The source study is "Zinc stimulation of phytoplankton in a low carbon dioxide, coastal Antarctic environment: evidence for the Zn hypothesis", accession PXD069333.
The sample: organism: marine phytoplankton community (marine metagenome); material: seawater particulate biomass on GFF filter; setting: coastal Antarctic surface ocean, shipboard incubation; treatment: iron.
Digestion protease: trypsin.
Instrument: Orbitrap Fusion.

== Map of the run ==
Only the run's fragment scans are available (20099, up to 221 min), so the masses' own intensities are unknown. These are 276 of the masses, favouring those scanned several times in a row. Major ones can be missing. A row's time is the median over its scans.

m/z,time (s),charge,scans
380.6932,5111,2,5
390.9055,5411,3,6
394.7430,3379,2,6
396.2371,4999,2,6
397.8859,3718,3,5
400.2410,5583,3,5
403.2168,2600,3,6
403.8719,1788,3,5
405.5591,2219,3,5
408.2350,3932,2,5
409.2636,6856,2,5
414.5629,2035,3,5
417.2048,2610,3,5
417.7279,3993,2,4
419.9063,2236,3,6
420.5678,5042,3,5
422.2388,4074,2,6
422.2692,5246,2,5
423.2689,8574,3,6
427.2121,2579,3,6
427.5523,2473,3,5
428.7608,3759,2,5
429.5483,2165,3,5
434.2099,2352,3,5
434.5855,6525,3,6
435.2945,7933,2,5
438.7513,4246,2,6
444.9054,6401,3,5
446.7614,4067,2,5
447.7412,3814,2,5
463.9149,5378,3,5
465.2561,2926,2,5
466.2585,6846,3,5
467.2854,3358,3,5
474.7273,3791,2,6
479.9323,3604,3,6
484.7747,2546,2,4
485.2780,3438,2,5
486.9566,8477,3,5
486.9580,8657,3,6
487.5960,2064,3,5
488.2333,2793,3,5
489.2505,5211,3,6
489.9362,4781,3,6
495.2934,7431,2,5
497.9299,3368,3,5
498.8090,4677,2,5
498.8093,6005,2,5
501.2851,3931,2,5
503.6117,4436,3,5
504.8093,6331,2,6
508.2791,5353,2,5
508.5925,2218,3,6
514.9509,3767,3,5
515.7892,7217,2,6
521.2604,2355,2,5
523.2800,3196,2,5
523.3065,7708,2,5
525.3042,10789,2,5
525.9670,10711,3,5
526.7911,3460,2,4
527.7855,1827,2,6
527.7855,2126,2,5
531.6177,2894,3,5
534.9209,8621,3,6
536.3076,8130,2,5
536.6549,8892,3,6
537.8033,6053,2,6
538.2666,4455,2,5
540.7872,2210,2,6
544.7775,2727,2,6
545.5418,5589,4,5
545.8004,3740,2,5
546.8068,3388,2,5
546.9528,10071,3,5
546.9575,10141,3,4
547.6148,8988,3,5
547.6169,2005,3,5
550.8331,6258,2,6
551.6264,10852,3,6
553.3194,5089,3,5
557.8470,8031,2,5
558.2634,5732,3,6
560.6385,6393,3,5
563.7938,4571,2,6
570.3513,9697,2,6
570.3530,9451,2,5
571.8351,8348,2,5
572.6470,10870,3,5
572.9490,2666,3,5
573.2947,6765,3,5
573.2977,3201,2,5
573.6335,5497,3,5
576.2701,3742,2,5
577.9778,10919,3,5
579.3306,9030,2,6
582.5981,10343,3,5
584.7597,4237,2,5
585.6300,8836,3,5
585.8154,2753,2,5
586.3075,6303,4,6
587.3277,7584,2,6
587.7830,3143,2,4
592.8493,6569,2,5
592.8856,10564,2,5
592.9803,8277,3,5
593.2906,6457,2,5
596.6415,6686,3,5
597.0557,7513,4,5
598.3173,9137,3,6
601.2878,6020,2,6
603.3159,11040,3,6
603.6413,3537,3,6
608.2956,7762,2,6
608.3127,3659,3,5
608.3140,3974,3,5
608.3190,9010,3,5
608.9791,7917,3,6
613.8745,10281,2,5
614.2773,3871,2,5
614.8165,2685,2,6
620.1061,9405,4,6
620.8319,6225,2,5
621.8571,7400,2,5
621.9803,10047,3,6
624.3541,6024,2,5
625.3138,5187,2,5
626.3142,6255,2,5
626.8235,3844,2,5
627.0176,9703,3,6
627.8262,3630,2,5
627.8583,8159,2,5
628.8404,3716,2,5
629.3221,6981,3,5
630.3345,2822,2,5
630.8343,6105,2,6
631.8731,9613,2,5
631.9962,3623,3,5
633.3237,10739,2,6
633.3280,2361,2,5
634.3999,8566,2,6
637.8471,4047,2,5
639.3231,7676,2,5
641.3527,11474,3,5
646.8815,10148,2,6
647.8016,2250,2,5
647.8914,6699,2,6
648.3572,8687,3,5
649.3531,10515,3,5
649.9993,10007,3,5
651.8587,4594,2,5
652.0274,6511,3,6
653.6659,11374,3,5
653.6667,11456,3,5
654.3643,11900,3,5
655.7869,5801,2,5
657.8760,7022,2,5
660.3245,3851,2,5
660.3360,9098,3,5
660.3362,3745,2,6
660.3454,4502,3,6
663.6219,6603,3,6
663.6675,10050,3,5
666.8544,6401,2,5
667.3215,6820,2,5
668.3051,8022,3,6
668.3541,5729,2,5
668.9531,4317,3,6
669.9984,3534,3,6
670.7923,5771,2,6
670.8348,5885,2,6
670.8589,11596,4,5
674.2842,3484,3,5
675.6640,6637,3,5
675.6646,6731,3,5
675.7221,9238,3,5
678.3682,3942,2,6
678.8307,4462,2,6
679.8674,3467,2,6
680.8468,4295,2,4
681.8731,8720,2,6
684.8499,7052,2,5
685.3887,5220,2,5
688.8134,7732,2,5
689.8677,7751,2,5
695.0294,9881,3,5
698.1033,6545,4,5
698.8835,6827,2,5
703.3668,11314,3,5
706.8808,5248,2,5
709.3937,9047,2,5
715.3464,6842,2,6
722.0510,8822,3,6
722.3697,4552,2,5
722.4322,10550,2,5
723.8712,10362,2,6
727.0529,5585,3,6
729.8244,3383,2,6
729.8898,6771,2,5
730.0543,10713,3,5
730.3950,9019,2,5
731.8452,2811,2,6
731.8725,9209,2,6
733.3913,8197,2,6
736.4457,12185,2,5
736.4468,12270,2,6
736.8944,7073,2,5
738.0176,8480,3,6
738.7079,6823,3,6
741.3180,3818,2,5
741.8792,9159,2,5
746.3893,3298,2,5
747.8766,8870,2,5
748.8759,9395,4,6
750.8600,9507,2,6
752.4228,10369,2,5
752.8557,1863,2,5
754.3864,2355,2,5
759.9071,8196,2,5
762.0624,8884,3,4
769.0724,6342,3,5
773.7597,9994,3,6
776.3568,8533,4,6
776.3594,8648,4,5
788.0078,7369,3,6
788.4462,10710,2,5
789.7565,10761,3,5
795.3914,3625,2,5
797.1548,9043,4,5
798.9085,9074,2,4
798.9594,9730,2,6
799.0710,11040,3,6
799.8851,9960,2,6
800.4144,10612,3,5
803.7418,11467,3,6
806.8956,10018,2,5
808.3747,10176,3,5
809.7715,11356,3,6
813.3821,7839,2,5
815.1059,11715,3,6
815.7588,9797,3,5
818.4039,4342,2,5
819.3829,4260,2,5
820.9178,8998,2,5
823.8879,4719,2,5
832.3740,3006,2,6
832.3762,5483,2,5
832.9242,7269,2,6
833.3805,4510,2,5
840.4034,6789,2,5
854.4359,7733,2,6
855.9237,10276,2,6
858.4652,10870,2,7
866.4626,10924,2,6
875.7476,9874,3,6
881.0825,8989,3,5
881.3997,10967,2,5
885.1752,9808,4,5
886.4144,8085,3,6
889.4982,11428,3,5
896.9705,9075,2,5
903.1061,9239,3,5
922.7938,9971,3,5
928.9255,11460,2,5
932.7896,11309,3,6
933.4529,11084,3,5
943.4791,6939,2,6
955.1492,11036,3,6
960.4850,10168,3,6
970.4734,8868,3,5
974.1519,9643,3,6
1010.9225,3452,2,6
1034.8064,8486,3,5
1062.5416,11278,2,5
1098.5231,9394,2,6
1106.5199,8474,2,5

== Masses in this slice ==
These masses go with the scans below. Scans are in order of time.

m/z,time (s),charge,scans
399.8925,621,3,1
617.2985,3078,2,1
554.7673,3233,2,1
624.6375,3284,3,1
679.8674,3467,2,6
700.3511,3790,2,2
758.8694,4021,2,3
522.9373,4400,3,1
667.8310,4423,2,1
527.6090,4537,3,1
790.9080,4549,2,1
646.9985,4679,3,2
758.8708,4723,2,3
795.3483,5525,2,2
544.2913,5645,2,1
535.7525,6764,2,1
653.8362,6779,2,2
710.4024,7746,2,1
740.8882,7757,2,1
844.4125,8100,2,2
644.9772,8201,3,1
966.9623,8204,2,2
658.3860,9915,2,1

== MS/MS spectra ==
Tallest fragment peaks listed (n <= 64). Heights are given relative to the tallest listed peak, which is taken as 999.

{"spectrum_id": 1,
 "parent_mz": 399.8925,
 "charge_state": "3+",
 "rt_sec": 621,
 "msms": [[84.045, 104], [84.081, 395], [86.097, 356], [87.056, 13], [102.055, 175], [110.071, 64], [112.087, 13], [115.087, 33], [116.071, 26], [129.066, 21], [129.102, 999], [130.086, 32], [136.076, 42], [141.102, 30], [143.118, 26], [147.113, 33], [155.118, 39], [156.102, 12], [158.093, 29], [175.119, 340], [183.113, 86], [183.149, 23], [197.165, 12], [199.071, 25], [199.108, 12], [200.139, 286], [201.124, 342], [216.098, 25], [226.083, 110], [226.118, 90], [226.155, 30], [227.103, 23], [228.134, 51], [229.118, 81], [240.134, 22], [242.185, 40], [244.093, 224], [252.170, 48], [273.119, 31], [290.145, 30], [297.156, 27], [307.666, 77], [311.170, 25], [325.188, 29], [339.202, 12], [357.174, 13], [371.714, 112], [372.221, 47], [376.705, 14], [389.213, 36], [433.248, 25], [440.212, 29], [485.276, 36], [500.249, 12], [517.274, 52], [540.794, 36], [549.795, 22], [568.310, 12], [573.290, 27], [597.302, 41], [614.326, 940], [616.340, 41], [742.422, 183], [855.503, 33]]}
Assigned peaks: 84.045: imm. E-H2O | 84.081: imm. K-NH3 | 86.097: imm. L/I | 87.056: imm. N | 102.055: imm. E | 112.087: imm. R-NH3 | 158.093: y1-NH3 | 175.119: y1 | 200.139: internal NI-CO | 201.124: a2 | 216.098: internal EN-CO | 226.083: internal EN-H2O | 226.118: internal PQ | 226.155: internal KP | 228.134: internal NI | 229.118: b2 | 242.185: internal IK | 244.093: internal EN | 273.119: y2-NH3 | 290.145: y2 | 307.666: y5++ | 325.188: internal PQV | 357.174: internal ENI | 371.714: y6++ | 389.213: y3 | 440.212: internal PQVD | 485.276: y8++ | 500.249: y4-NH3 | 517.274: y4 | 540.794: y9-H2O++ | 549.795: y9++ | 597.302: y5-NH3 | 614.326: y5 | 742.422: y6 | 855.503: y7
Candidates:
  VENIKPQVDR, probability 99%

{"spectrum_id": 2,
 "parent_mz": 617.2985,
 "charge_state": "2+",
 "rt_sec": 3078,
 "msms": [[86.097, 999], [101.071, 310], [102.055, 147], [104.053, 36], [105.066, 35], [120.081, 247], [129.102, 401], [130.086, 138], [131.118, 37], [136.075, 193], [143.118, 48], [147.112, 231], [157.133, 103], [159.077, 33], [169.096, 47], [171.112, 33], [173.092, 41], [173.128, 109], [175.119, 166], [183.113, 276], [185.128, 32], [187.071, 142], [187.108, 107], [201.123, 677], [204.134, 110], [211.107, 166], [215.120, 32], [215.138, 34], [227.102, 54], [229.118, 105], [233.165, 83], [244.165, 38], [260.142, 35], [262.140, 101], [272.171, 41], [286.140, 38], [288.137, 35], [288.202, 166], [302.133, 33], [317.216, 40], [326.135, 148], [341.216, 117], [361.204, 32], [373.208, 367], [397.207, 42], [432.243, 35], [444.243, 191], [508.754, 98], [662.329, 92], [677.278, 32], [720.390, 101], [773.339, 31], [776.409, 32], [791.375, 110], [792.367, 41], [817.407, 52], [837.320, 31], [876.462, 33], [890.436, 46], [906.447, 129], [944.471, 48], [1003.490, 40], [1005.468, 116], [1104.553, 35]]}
Assigned peaks: 102.055: a1 | 129.102: y1-H2O | 130.086: y1-NH3 | 147.112: y1 | 201.123: a2 | 211.107: b2-H2O | 229.118: b2 | 262.140: y2 | 286.140: internal AVD | 302.133: internal TEA | 326.135: b3-H2O | 361.204: y3 | 432.243: y4 | 662.329: y6 | 791.375: y7 | 890.436: y8 | 1005.468: y9 | 1104.553: y10
Candidates:
  EVDVETEAVDK, probability 99%

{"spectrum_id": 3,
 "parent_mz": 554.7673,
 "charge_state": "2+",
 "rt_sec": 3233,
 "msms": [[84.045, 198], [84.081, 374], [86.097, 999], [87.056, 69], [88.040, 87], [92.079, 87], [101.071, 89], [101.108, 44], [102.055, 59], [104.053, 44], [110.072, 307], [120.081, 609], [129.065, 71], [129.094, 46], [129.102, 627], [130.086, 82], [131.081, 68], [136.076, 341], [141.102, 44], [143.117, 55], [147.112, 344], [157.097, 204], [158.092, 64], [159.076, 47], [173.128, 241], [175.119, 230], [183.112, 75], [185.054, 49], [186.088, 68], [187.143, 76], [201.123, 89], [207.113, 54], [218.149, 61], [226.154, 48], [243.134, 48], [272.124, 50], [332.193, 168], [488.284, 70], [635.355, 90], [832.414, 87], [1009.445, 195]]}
Assigned peaks: 84.081: imm. K-NH3 | 87.056: imm. N | 88.040: imm. D | 101.108: imm. K | 120.081: imm. F | 129.102: a2 | 130.086: y1-NH3 | 147.112: y1 | 157.097: b2 | 201.123: y2-NH3 | 218.149: y2 | 272.124: b3 | 332.193: y3 | 488.284: y5 | 635.355: y6
Candidates:
  VGDSDFGVNAK, probability 99%

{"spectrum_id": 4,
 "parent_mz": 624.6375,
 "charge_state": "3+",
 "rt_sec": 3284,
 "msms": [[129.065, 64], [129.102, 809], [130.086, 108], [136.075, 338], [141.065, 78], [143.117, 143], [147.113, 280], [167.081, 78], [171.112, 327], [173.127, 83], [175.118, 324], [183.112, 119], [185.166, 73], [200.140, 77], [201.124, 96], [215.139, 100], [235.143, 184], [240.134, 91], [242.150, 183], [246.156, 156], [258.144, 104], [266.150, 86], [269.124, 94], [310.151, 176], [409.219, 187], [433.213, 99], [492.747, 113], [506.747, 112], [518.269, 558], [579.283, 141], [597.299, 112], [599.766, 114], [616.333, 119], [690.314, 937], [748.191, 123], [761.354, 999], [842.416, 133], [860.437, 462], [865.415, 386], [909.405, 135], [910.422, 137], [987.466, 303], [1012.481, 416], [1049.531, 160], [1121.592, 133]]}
Assigned peaks: 129.065: internal AG | 143.117: internal VA-CO | 171.112: internal VA | 173.127: internal VT-CO | 175.118: y1 | 183.112: internal VT-H2O | 201.124: internal VT | 246.156: y2 | 269.124: internal PGGG | 310.151: b3 | 409.219: b4 | 433.213: b10++ | 506.747: b11++ | 518.269: y6 | 579.283: b6-H2O | 597.299: b6 | 690.314: y8 | 761.354: y9 | 842.416: y10-H2O | 865.415: b10 | 1012.481: b11
Candidates:
  ATHVTSPGGGFVAGDSGAGAR, probability 99%

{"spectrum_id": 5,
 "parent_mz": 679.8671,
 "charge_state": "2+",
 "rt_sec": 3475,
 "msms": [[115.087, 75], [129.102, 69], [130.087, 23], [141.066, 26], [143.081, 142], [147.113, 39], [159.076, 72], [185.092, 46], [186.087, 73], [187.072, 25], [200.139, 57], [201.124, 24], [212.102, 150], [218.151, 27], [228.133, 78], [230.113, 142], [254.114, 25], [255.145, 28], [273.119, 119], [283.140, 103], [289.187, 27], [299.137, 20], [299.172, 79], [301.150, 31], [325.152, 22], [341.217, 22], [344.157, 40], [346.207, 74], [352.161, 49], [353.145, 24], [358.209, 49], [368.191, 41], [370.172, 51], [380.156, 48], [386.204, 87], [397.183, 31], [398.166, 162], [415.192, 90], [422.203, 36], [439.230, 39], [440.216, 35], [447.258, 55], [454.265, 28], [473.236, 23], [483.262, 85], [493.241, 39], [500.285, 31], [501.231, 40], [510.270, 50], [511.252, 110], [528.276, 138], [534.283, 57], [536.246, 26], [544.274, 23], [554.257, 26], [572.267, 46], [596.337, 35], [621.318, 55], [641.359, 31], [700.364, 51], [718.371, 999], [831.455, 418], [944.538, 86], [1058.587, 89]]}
Assigned peaks: 115.087: a2 | 129.102: y1-H2O | 130.087: y1-NH3 | 141.066: internal AS-H2O | 143.081: b2 | 147.113: y1 | 159.076: internal AS | 185.092: internal PS | 186.087: internal AN | 200.139: y2-H2O | 201.124: y2-NH3 | 212.102: b3-H2O | 218.151: y2 | 228.133: internal NI | 230.113: b3 | 273.119: internal SAN | 283.140: b4-H2O | 289.187: y3 | 299.172: internal ANI | 301.150: b4 | 341.217: internal NII | 344.157: internal ASAN | 346.207: y4 | 386.204: internal SANI | 397.183: b5-H2O | 398.166: b5-NH3 | 415.192: b5 | 447.258: y5 | 500.285: a6 | 501.231: internal PSSTGA | 510.270: b6-H2O | 511.252: b6-NH3 | 528.276: b6 | 534.283: y6 | 621.318: y7 | 641.359: b7 | 700.364: y8-H2O | 718.371: y8 | 831.455: y9 | 944.538: y10 | 1058.587: y11
Candidates:
  AASANIIPSSTGAAK, probability 99%

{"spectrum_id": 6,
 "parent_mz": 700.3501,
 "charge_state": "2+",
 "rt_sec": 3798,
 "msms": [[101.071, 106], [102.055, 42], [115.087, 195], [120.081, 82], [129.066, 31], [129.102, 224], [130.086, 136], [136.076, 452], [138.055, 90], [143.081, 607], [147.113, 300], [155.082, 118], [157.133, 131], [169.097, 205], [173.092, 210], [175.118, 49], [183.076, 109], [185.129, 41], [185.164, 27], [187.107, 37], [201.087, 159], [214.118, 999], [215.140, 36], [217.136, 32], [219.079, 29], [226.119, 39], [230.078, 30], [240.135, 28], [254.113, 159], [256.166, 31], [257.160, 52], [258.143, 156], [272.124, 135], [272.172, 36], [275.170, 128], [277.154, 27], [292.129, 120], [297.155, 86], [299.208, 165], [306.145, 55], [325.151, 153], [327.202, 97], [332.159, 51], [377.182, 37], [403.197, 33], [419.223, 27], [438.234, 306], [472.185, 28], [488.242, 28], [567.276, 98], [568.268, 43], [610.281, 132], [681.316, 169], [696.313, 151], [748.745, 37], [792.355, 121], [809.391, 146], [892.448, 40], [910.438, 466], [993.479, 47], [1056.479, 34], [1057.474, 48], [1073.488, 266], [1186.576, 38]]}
Assigned peaks: 101.071: imm. Q | 115.087: a2 | 129.066: internal AG | 129.102: y1-H2O | 130.086: y1-NH3 | 136.076: imm. Y | 143.081: b2 | 147.113: y1 | 157.133: internal AL-CO | 185.129: internal AL | 214.118: b3 | 256.166: internal AAL | 257.160: y2-H2O | 258.143: y2-NH3 | 275.170: y2 | 277.154: internal LY | 292.129: internal YQ | 299.208: a4 | 327.202: b4 | 332.159: y6-H2O++ | 438.234: y3 | 610.281: y5 | 681.316: y6 | 792.355: y7-NH3 | 1073.488: y9 | 1186.576: y10
Candidates:
  AAALYTQAGDYQK, probability 99%

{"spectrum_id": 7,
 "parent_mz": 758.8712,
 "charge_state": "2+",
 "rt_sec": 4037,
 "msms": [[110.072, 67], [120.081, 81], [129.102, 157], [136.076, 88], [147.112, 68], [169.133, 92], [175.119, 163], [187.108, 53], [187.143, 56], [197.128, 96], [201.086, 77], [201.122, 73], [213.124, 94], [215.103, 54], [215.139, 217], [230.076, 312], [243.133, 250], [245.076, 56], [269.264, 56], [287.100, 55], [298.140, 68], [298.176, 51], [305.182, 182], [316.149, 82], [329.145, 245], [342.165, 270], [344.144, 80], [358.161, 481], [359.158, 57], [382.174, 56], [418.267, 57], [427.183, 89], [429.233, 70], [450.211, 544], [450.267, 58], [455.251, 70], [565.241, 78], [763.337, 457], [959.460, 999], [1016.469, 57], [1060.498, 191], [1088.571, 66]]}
Assigned peaks: 169.133: internal PV-CO | 175.119: y1 | 187.108: internal DV-CO | 197.128: internal PV | 201.122: internal VT | 215.103: internal DV | 215.139: a2 | 243.133: b2 | 245.076: internal ED | 298.140: internal DVT-H2O | 298.176: internal VTP | 316.149: internal DVT | 344.144: internal EDV | 358.161: b3 | 382.174: y6++ | 450.211: y3 | 565.241: y4 | 763.337: y6 | 959.460: y8 | 1060.498: y9
Candidates:
  IEDVTPVPTDC[Propionamide]TR, probability 75%

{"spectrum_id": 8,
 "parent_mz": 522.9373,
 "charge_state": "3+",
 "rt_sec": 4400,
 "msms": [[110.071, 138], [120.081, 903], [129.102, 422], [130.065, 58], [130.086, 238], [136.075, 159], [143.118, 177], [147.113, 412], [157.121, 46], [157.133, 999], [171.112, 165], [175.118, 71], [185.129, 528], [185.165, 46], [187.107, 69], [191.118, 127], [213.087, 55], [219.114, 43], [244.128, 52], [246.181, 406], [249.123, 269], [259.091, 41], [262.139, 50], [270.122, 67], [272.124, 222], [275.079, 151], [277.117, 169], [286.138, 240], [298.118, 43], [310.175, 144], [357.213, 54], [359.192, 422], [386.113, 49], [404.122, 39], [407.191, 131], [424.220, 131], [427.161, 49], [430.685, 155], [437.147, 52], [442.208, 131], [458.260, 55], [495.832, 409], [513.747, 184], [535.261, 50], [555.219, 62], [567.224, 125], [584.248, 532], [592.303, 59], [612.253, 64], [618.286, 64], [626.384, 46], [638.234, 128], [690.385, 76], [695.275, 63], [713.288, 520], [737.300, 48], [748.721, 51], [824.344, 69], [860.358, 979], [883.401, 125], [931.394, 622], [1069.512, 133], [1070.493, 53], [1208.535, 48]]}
Assigned peaks: 110.071: imm. H | 129.102: y1-H2O | 130.086: y1-NH3 | 143.118: a2 | 147.113: y1 | 171.112: b2 | 246.181: y2 | 286.138: b3 | 442.208: y7++ | 458.260: y4 | 535.261: y9++ | 618.286: y5 | 883.401: y7 | 1069.512: y9
Candidates:
  LGDVISVHQC[Carbamidomethyl]PDVK, probability 99%

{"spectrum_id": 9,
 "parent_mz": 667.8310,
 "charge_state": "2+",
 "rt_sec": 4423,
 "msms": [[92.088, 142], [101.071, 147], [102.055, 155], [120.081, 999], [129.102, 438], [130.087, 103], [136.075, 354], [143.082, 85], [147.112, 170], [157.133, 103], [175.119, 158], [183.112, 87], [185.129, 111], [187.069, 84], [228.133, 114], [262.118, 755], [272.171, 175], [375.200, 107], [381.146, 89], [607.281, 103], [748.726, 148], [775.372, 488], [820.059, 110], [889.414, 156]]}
Assigned peaks: 101.071: imm. Q | 120.081: imm. F | 129.102: y1-H2O | 130.087: y1-NH3 | 147.112: y1 | 157.133: internal IA-CO | 185.129: internal IA | 228.133: internal NI | 262.118: b2 | 375.200: b3 | 607.281: y5 | 775.372: y7 | 889.414: y8
Candidates:
  FNIANPATGC[Propionamide]QK, probability 70%

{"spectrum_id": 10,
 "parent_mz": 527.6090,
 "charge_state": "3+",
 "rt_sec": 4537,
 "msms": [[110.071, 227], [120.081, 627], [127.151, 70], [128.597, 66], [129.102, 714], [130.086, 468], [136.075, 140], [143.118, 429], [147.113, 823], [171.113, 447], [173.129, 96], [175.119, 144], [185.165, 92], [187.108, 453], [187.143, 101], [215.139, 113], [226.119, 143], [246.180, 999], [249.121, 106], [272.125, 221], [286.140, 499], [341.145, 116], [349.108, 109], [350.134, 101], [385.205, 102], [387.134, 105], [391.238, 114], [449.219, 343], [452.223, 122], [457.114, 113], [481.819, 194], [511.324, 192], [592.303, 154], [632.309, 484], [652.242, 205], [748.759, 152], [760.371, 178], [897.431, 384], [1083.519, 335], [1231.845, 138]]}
Assigned peaks: nothing assigned
Candidates: not identified

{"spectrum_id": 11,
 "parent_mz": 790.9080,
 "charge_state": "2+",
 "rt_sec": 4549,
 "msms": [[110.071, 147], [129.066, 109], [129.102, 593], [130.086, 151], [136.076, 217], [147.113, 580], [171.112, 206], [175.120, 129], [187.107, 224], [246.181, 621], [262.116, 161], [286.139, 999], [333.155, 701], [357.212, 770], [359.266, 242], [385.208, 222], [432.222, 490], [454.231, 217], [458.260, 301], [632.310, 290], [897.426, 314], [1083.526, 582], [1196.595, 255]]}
Against scan 8, this peptide measures about 14.01 Da heavier. Recurring here: that scan's b2, b3, y1, y2 and y4. Shifted by that mass: scan 8's y5 to 632.310, y7 to 897.426, y9 to 1083.526.
Assigned peaks: 110.071: imm. H | 129.102: y1-H2O | 130.086: y1-NH3 | 147.113: y1 | 171.112: b2 | 187.107: internal SV | 246.181: y2 | 286.139: b3 | 357.212: a4 | 385.208: b4 | 458.260: y4 | 632.310: y5 | 897.426: y7 | 1083.526: y9
Candidates:
  LGDVISVHQC[Propionamide]PDVK, probability 90%

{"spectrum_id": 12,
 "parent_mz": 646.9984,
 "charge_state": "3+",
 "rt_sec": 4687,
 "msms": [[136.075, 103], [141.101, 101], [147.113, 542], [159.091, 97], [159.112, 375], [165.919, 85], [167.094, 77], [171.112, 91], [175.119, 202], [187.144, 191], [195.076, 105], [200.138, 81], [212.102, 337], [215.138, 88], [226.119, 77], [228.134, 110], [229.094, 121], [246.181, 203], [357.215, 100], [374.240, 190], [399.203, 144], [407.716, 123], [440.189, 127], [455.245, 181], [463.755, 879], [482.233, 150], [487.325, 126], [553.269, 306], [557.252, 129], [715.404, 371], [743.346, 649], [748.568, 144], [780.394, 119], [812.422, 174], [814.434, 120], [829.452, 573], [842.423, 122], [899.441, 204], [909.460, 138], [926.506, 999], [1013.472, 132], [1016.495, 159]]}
Assigned peaks: 147.113: y1 | 159.112: a2 | 200.138: internal NI-CO | 212.102: internal NP | 226.119: b3-H2O | 228.134: internal NI | 229.094: internal NN | 246.181: y2 | 357.215: y3-NH3 | 374.240: y3 | 440.189: internal NPNN | 455.245: y8-NH3++ | 463.755: y8++ | 482.233: b5 | 487.325: y4 | 553.269: internal PNNNI | 715.404: y6 | 743.346: b7 | 812.422: y7-NH3 | 829.452: y7 | 842.423: b8 | 899.441: b9 | 926.506: y8 | 1013.472: b10
Candidates:
  SVGHTFNVGNPNNNIQVK, probability 99%

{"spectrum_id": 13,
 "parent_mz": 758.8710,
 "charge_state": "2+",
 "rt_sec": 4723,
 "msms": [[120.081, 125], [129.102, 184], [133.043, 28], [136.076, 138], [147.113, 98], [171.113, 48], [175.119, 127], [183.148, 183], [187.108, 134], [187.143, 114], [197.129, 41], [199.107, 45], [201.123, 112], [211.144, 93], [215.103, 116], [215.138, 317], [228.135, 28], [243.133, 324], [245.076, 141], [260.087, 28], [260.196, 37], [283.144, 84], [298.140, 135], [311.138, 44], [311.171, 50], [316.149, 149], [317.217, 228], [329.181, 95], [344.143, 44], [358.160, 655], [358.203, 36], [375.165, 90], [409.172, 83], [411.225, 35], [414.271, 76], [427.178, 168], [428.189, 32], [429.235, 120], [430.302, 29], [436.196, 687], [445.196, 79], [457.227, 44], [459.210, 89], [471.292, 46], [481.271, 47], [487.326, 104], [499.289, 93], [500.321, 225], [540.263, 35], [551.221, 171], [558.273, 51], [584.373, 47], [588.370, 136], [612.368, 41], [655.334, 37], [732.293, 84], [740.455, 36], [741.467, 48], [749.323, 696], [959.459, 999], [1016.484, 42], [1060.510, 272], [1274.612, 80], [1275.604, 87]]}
Assigned peaks: nothing assigned
Candidates: no confident match

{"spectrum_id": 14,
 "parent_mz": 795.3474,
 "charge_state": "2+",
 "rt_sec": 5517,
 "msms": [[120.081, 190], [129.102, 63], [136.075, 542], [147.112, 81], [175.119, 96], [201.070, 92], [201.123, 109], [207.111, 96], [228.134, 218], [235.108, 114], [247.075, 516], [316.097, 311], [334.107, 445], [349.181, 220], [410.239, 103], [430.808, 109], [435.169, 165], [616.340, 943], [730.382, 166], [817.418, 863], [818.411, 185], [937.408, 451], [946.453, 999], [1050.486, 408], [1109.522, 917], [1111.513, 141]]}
Assigned peaks: 120.081: imm. F | 136.075: imm. Y | 175.119: y1 | 201.123: internal LS | 207.111: internal SF-CO | 235.108: internal SF | 247.075: b2 | 316.097: b3-H2O | 334.107: b3 | 349.181: y3 | 616.340: y6 | 730.382: y7 | 817.418: y8 | 946.453: y9 | 1109.522: y10
Candidates:
  MDSFYESNPGLSSR, probability 99%

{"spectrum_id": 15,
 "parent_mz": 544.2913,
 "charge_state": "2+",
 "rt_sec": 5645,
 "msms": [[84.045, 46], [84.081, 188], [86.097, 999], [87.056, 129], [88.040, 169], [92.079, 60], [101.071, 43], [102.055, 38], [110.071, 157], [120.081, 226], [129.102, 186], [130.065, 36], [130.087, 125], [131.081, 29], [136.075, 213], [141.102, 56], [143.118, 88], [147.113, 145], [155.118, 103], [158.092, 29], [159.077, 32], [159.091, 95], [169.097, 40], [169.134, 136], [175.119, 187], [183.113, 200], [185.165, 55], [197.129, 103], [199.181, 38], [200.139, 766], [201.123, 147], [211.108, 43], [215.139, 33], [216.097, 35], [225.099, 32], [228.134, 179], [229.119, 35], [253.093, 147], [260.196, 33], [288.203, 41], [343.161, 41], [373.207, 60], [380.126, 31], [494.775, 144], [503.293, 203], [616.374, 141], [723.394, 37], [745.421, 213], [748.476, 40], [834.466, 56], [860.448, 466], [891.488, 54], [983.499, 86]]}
Assigned peaks: nothing assigned
Candidates: no peptide assigned

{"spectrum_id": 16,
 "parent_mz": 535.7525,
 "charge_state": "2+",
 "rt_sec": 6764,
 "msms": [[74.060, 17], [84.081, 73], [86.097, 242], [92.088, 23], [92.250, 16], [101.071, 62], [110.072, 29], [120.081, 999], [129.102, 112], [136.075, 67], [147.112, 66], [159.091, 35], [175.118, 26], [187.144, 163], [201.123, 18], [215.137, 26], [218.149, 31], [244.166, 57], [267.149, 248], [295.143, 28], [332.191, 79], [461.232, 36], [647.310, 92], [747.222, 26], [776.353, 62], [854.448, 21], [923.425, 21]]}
Assigned peaks: 84.081: imm. K-NH3 | 120.081: imm. F | 129.102: y1-H2O | 147.112: y1 | 159.091: imm. W | 201.123: y2-NH3 | 218.149: y2 | 267.149: a2 | 295.143: b2 | 332.191: y3 | 461.232: y4 | 647.310: y5 | 776.353: y6 | 923.425: y7
Candidates:
  FFEWENAK, probability 99%

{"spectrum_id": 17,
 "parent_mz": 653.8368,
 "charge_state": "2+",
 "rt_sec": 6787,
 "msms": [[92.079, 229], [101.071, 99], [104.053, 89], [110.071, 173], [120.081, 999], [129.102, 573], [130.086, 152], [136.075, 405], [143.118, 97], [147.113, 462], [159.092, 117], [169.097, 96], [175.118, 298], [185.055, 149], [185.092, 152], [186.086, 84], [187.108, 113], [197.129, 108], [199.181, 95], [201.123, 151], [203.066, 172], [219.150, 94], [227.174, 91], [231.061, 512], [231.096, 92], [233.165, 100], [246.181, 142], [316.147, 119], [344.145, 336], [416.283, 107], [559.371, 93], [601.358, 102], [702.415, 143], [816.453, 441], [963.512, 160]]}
Assigned peaks: 120.081: imm. F | 129.102: y1-H2O | 130.086: y1-NH3 | 147.113: y1 | 186.086: internal NA | 203.066: a2 | 231.061: b2 | 246.181: y2 | 316.147: a3 | 344.145: b3 | 416.283: y4 | 601.358: y6 | 702.415: y7 | 816.453: y8 | 963.512: y9
Candidates:
  DDLFNTNAGIVK, probability 99%

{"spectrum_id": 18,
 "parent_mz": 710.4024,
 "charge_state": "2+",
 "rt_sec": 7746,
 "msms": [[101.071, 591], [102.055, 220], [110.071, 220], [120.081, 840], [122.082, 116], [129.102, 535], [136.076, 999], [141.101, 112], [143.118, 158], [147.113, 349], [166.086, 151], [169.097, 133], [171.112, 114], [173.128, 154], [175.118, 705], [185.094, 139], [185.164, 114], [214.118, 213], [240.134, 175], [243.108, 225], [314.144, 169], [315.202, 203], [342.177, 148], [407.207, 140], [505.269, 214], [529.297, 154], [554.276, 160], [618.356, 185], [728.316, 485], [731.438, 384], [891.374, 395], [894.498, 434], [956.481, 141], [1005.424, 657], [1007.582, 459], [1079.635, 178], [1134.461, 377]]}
Assigned peaks: 101.071: imm. Q | 136.076: imm. Y | 175.118: y1 | 214.118: b2 | 314.144: internal NQA | 342.177: b3 | 505.269: y5 | 618.356: y6 | 731.438: y7 | 894.498: y8 | 1007.582: y9
Candidates:
  VNQAIYLLTTGAR, probability 50%
  VNQAIYLITTGAR, probability 50%
Leucine and isoleucine cannot be told apart here.

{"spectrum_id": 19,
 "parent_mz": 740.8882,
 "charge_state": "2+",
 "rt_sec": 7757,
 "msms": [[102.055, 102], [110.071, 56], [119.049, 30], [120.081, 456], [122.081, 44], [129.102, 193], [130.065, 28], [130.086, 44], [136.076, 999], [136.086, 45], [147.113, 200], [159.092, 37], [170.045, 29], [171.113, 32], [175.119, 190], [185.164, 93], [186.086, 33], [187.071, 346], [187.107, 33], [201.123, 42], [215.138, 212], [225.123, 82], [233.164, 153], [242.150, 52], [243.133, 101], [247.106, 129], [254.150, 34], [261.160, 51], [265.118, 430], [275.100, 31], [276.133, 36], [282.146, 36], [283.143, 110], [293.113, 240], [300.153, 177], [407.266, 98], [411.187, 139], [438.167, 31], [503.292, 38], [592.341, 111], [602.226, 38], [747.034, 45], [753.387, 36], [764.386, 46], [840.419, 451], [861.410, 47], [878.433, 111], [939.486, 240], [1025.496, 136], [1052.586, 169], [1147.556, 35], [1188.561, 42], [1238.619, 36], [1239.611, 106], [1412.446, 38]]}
Assigned peaks: 102.055: a1 | 136.076: imm. Y | 171.113: internal LG | 175.119: y1 | 187.071: internal GE | 187.107: internal VS | 201.123: internal SL | 215.138: a2 | 225.123: b2-H2O | 243.133: b2 | 282.146: b3-H2O | 300.153: b3 | 411.187: b4-H2O | 503.292: y4 | 753.387: y6 | 840.419: y7 | 939.486: y8
Candidates:
  ELGELVSSYQSLR, probability 99%

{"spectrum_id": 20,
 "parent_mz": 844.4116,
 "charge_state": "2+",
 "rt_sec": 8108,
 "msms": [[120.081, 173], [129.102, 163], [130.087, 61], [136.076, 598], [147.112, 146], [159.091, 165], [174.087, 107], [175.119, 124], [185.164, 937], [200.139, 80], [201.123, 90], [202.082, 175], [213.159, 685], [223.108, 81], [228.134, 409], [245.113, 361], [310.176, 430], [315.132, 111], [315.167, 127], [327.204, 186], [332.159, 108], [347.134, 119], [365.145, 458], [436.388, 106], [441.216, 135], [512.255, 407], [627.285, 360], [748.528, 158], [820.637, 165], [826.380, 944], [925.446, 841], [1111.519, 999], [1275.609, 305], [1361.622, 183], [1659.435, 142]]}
Assigned peaks: 129.102: y1-H2O | 130.087: y1-NH3 | 136.076: imm. Y | 147.112: y1 | 159.091: imm. W | 174.087: internal NS-CO | 185.164: a2 | 200.139: internal LN-CO | 202.082: internal NS | 213.159: b2 | 228.134: internal LN | 310.176: y2 | 315.132: internal AQD | 315.167: internal LNS | 327.204: b3 | 347.134: internal NSY-H2O | 365.145: internal NSY | 441.216: y3 | 512.255: y4 | 627.285: y5 | 826.380: y7 | 925.446: y8 | 1111.519: y9 | 1361.622: y11
Candidates:
  VLNSYWVAQDAMYK, probability 99%

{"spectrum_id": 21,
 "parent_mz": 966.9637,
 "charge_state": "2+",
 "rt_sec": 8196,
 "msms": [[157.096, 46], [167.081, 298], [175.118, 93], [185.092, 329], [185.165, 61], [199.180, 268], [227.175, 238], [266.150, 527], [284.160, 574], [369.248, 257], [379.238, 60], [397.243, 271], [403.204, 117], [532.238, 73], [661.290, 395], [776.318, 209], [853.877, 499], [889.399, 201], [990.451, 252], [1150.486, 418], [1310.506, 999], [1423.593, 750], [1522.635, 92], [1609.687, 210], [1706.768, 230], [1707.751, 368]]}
Assigned peaks: 157.096: internal PS-CO | 167.081: internal PS-H2O | 175.118: y1 | 185.092: internal PS | 199.180: a2 | 227.175: b2 | 266.150: internal PSV-H2O | 284.160: internal PSV | 397.243: internal LPSV | 403.204: y3 | 532.238: y4 | 661.290: y5 | 776.318: y6 | 853.877: y14++ | 889.399: y7 | 990.451: y8 | 1150.486: y9 | 1310.506: y10 | 1423.593: y11 | 1609.687: y13
Candidates:
  ILPSVIC[Carbamidomethyl]C[Carbamidomethyl]TLDEENNR, probability 99%

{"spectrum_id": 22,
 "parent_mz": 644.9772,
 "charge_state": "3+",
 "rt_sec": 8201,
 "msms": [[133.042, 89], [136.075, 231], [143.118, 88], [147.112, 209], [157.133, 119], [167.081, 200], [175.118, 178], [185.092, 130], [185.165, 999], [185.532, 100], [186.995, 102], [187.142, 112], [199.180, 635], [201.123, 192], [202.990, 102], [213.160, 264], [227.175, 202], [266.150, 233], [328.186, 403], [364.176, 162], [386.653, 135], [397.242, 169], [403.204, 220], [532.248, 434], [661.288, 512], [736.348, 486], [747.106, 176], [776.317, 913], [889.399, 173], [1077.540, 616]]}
The same neutral mass as scan 21, in a different charge state and at about the same time. Shared peaks include scan 21's b2, y1, y3, y4, y5, y6 and y7.
Assigned peaks: 133.042: imm. C(cam) | 175.118: y1 | 199.180: a2 | 227.175: b2 | 397.242: internal LPSV | 403.204: y3 | 532.248: y4 | 661.288: y5 | 776.317: y6 | 889.399: y7
Candidates:
  ILPSVIC[Carbamidomethyl]C[Carbamidomethyl]TLDEENNR, probability 90%

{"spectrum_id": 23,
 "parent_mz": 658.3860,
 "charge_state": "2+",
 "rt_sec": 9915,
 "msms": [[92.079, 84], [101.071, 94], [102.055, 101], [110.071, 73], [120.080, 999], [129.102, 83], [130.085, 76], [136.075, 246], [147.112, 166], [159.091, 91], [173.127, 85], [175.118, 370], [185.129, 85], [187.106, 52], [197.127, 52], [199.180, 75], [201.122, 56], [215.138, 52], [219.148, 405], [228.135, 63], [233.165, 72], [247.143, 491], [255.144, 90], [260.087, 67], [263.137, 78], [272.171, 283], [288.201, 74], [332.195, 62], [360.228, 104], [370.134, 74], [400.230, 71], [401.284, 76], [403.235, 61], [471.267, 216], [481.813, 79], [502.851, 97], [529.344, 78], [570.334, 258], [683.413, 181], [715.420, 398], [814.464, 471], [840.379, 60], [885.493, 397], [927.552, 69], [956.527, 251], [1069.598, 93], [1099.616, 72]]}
Assigned peaks: 101.071: imm. Q | 120.080: imm. F | 175.118: y1 | 185.129: internal LA | 219.148: a2 | 247.143: b2 | 255.144: y2-NH3 | 272.171: y2 | 332.195: internal FLA | 360.228: b3 | 400.230: y3 | 403.235: internal FLAA | 471.267: y4 | 570.334: y5 | 683.413: y6 | 814.464: y7 | 885.493: y8 | 956.527: y9 | 1069.598: y10
Candidates:
  VFLAAMLVAQPR, probability 90%

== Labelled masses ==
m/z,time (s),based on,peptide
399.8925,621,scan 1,VENIKPQVDR
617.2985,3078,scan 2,EVDVETEAVDK
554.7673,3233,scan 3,VGDSDFGVNAK
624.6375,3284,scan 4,ATHVTSPGGGFVAGDSGAGAR
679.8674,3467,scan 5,AASANIIPSSTGAAK
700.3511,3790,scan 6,AAALYTQAGDYQK
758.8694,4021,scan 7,IEDVTPVPTDC[Propionamide]TR (uncertain)
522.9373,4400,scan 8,LGDVISVHQC[Carbamidomethyl]PDVK
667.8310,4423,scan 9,FNIANPATGC[Propionamide]QK (uncertain)
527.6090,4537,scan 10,unknown
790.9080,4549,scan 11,LGDVISVHQC[Propionamide]PDVK
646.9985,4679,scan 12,SVGHTFNVGNPNNNIQVK
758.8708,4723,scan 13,unknown
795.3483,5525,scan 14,MDSFYESNPGLSSR
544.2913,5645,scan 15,unknown
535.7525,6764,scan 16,FFEWENAK
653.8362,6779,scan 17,DDLFNTNAGIVK
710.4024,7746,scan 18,VNQAIYLLTTGAR (I or L uncertain)
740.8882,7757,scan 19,ELGELVSSYQSLR
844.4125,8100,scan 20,VLNSYWVAQDAMYK
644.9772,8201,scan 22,ILPSVIC[Carbamidomethyl]C[Carbamidomethyl]TLDEENNR
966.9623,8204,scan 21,ILPSVIC[Carbamidomethyl]C[Carbamidomethyl]TLDEENNR
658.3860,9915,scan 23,VFLAAMLVAQPR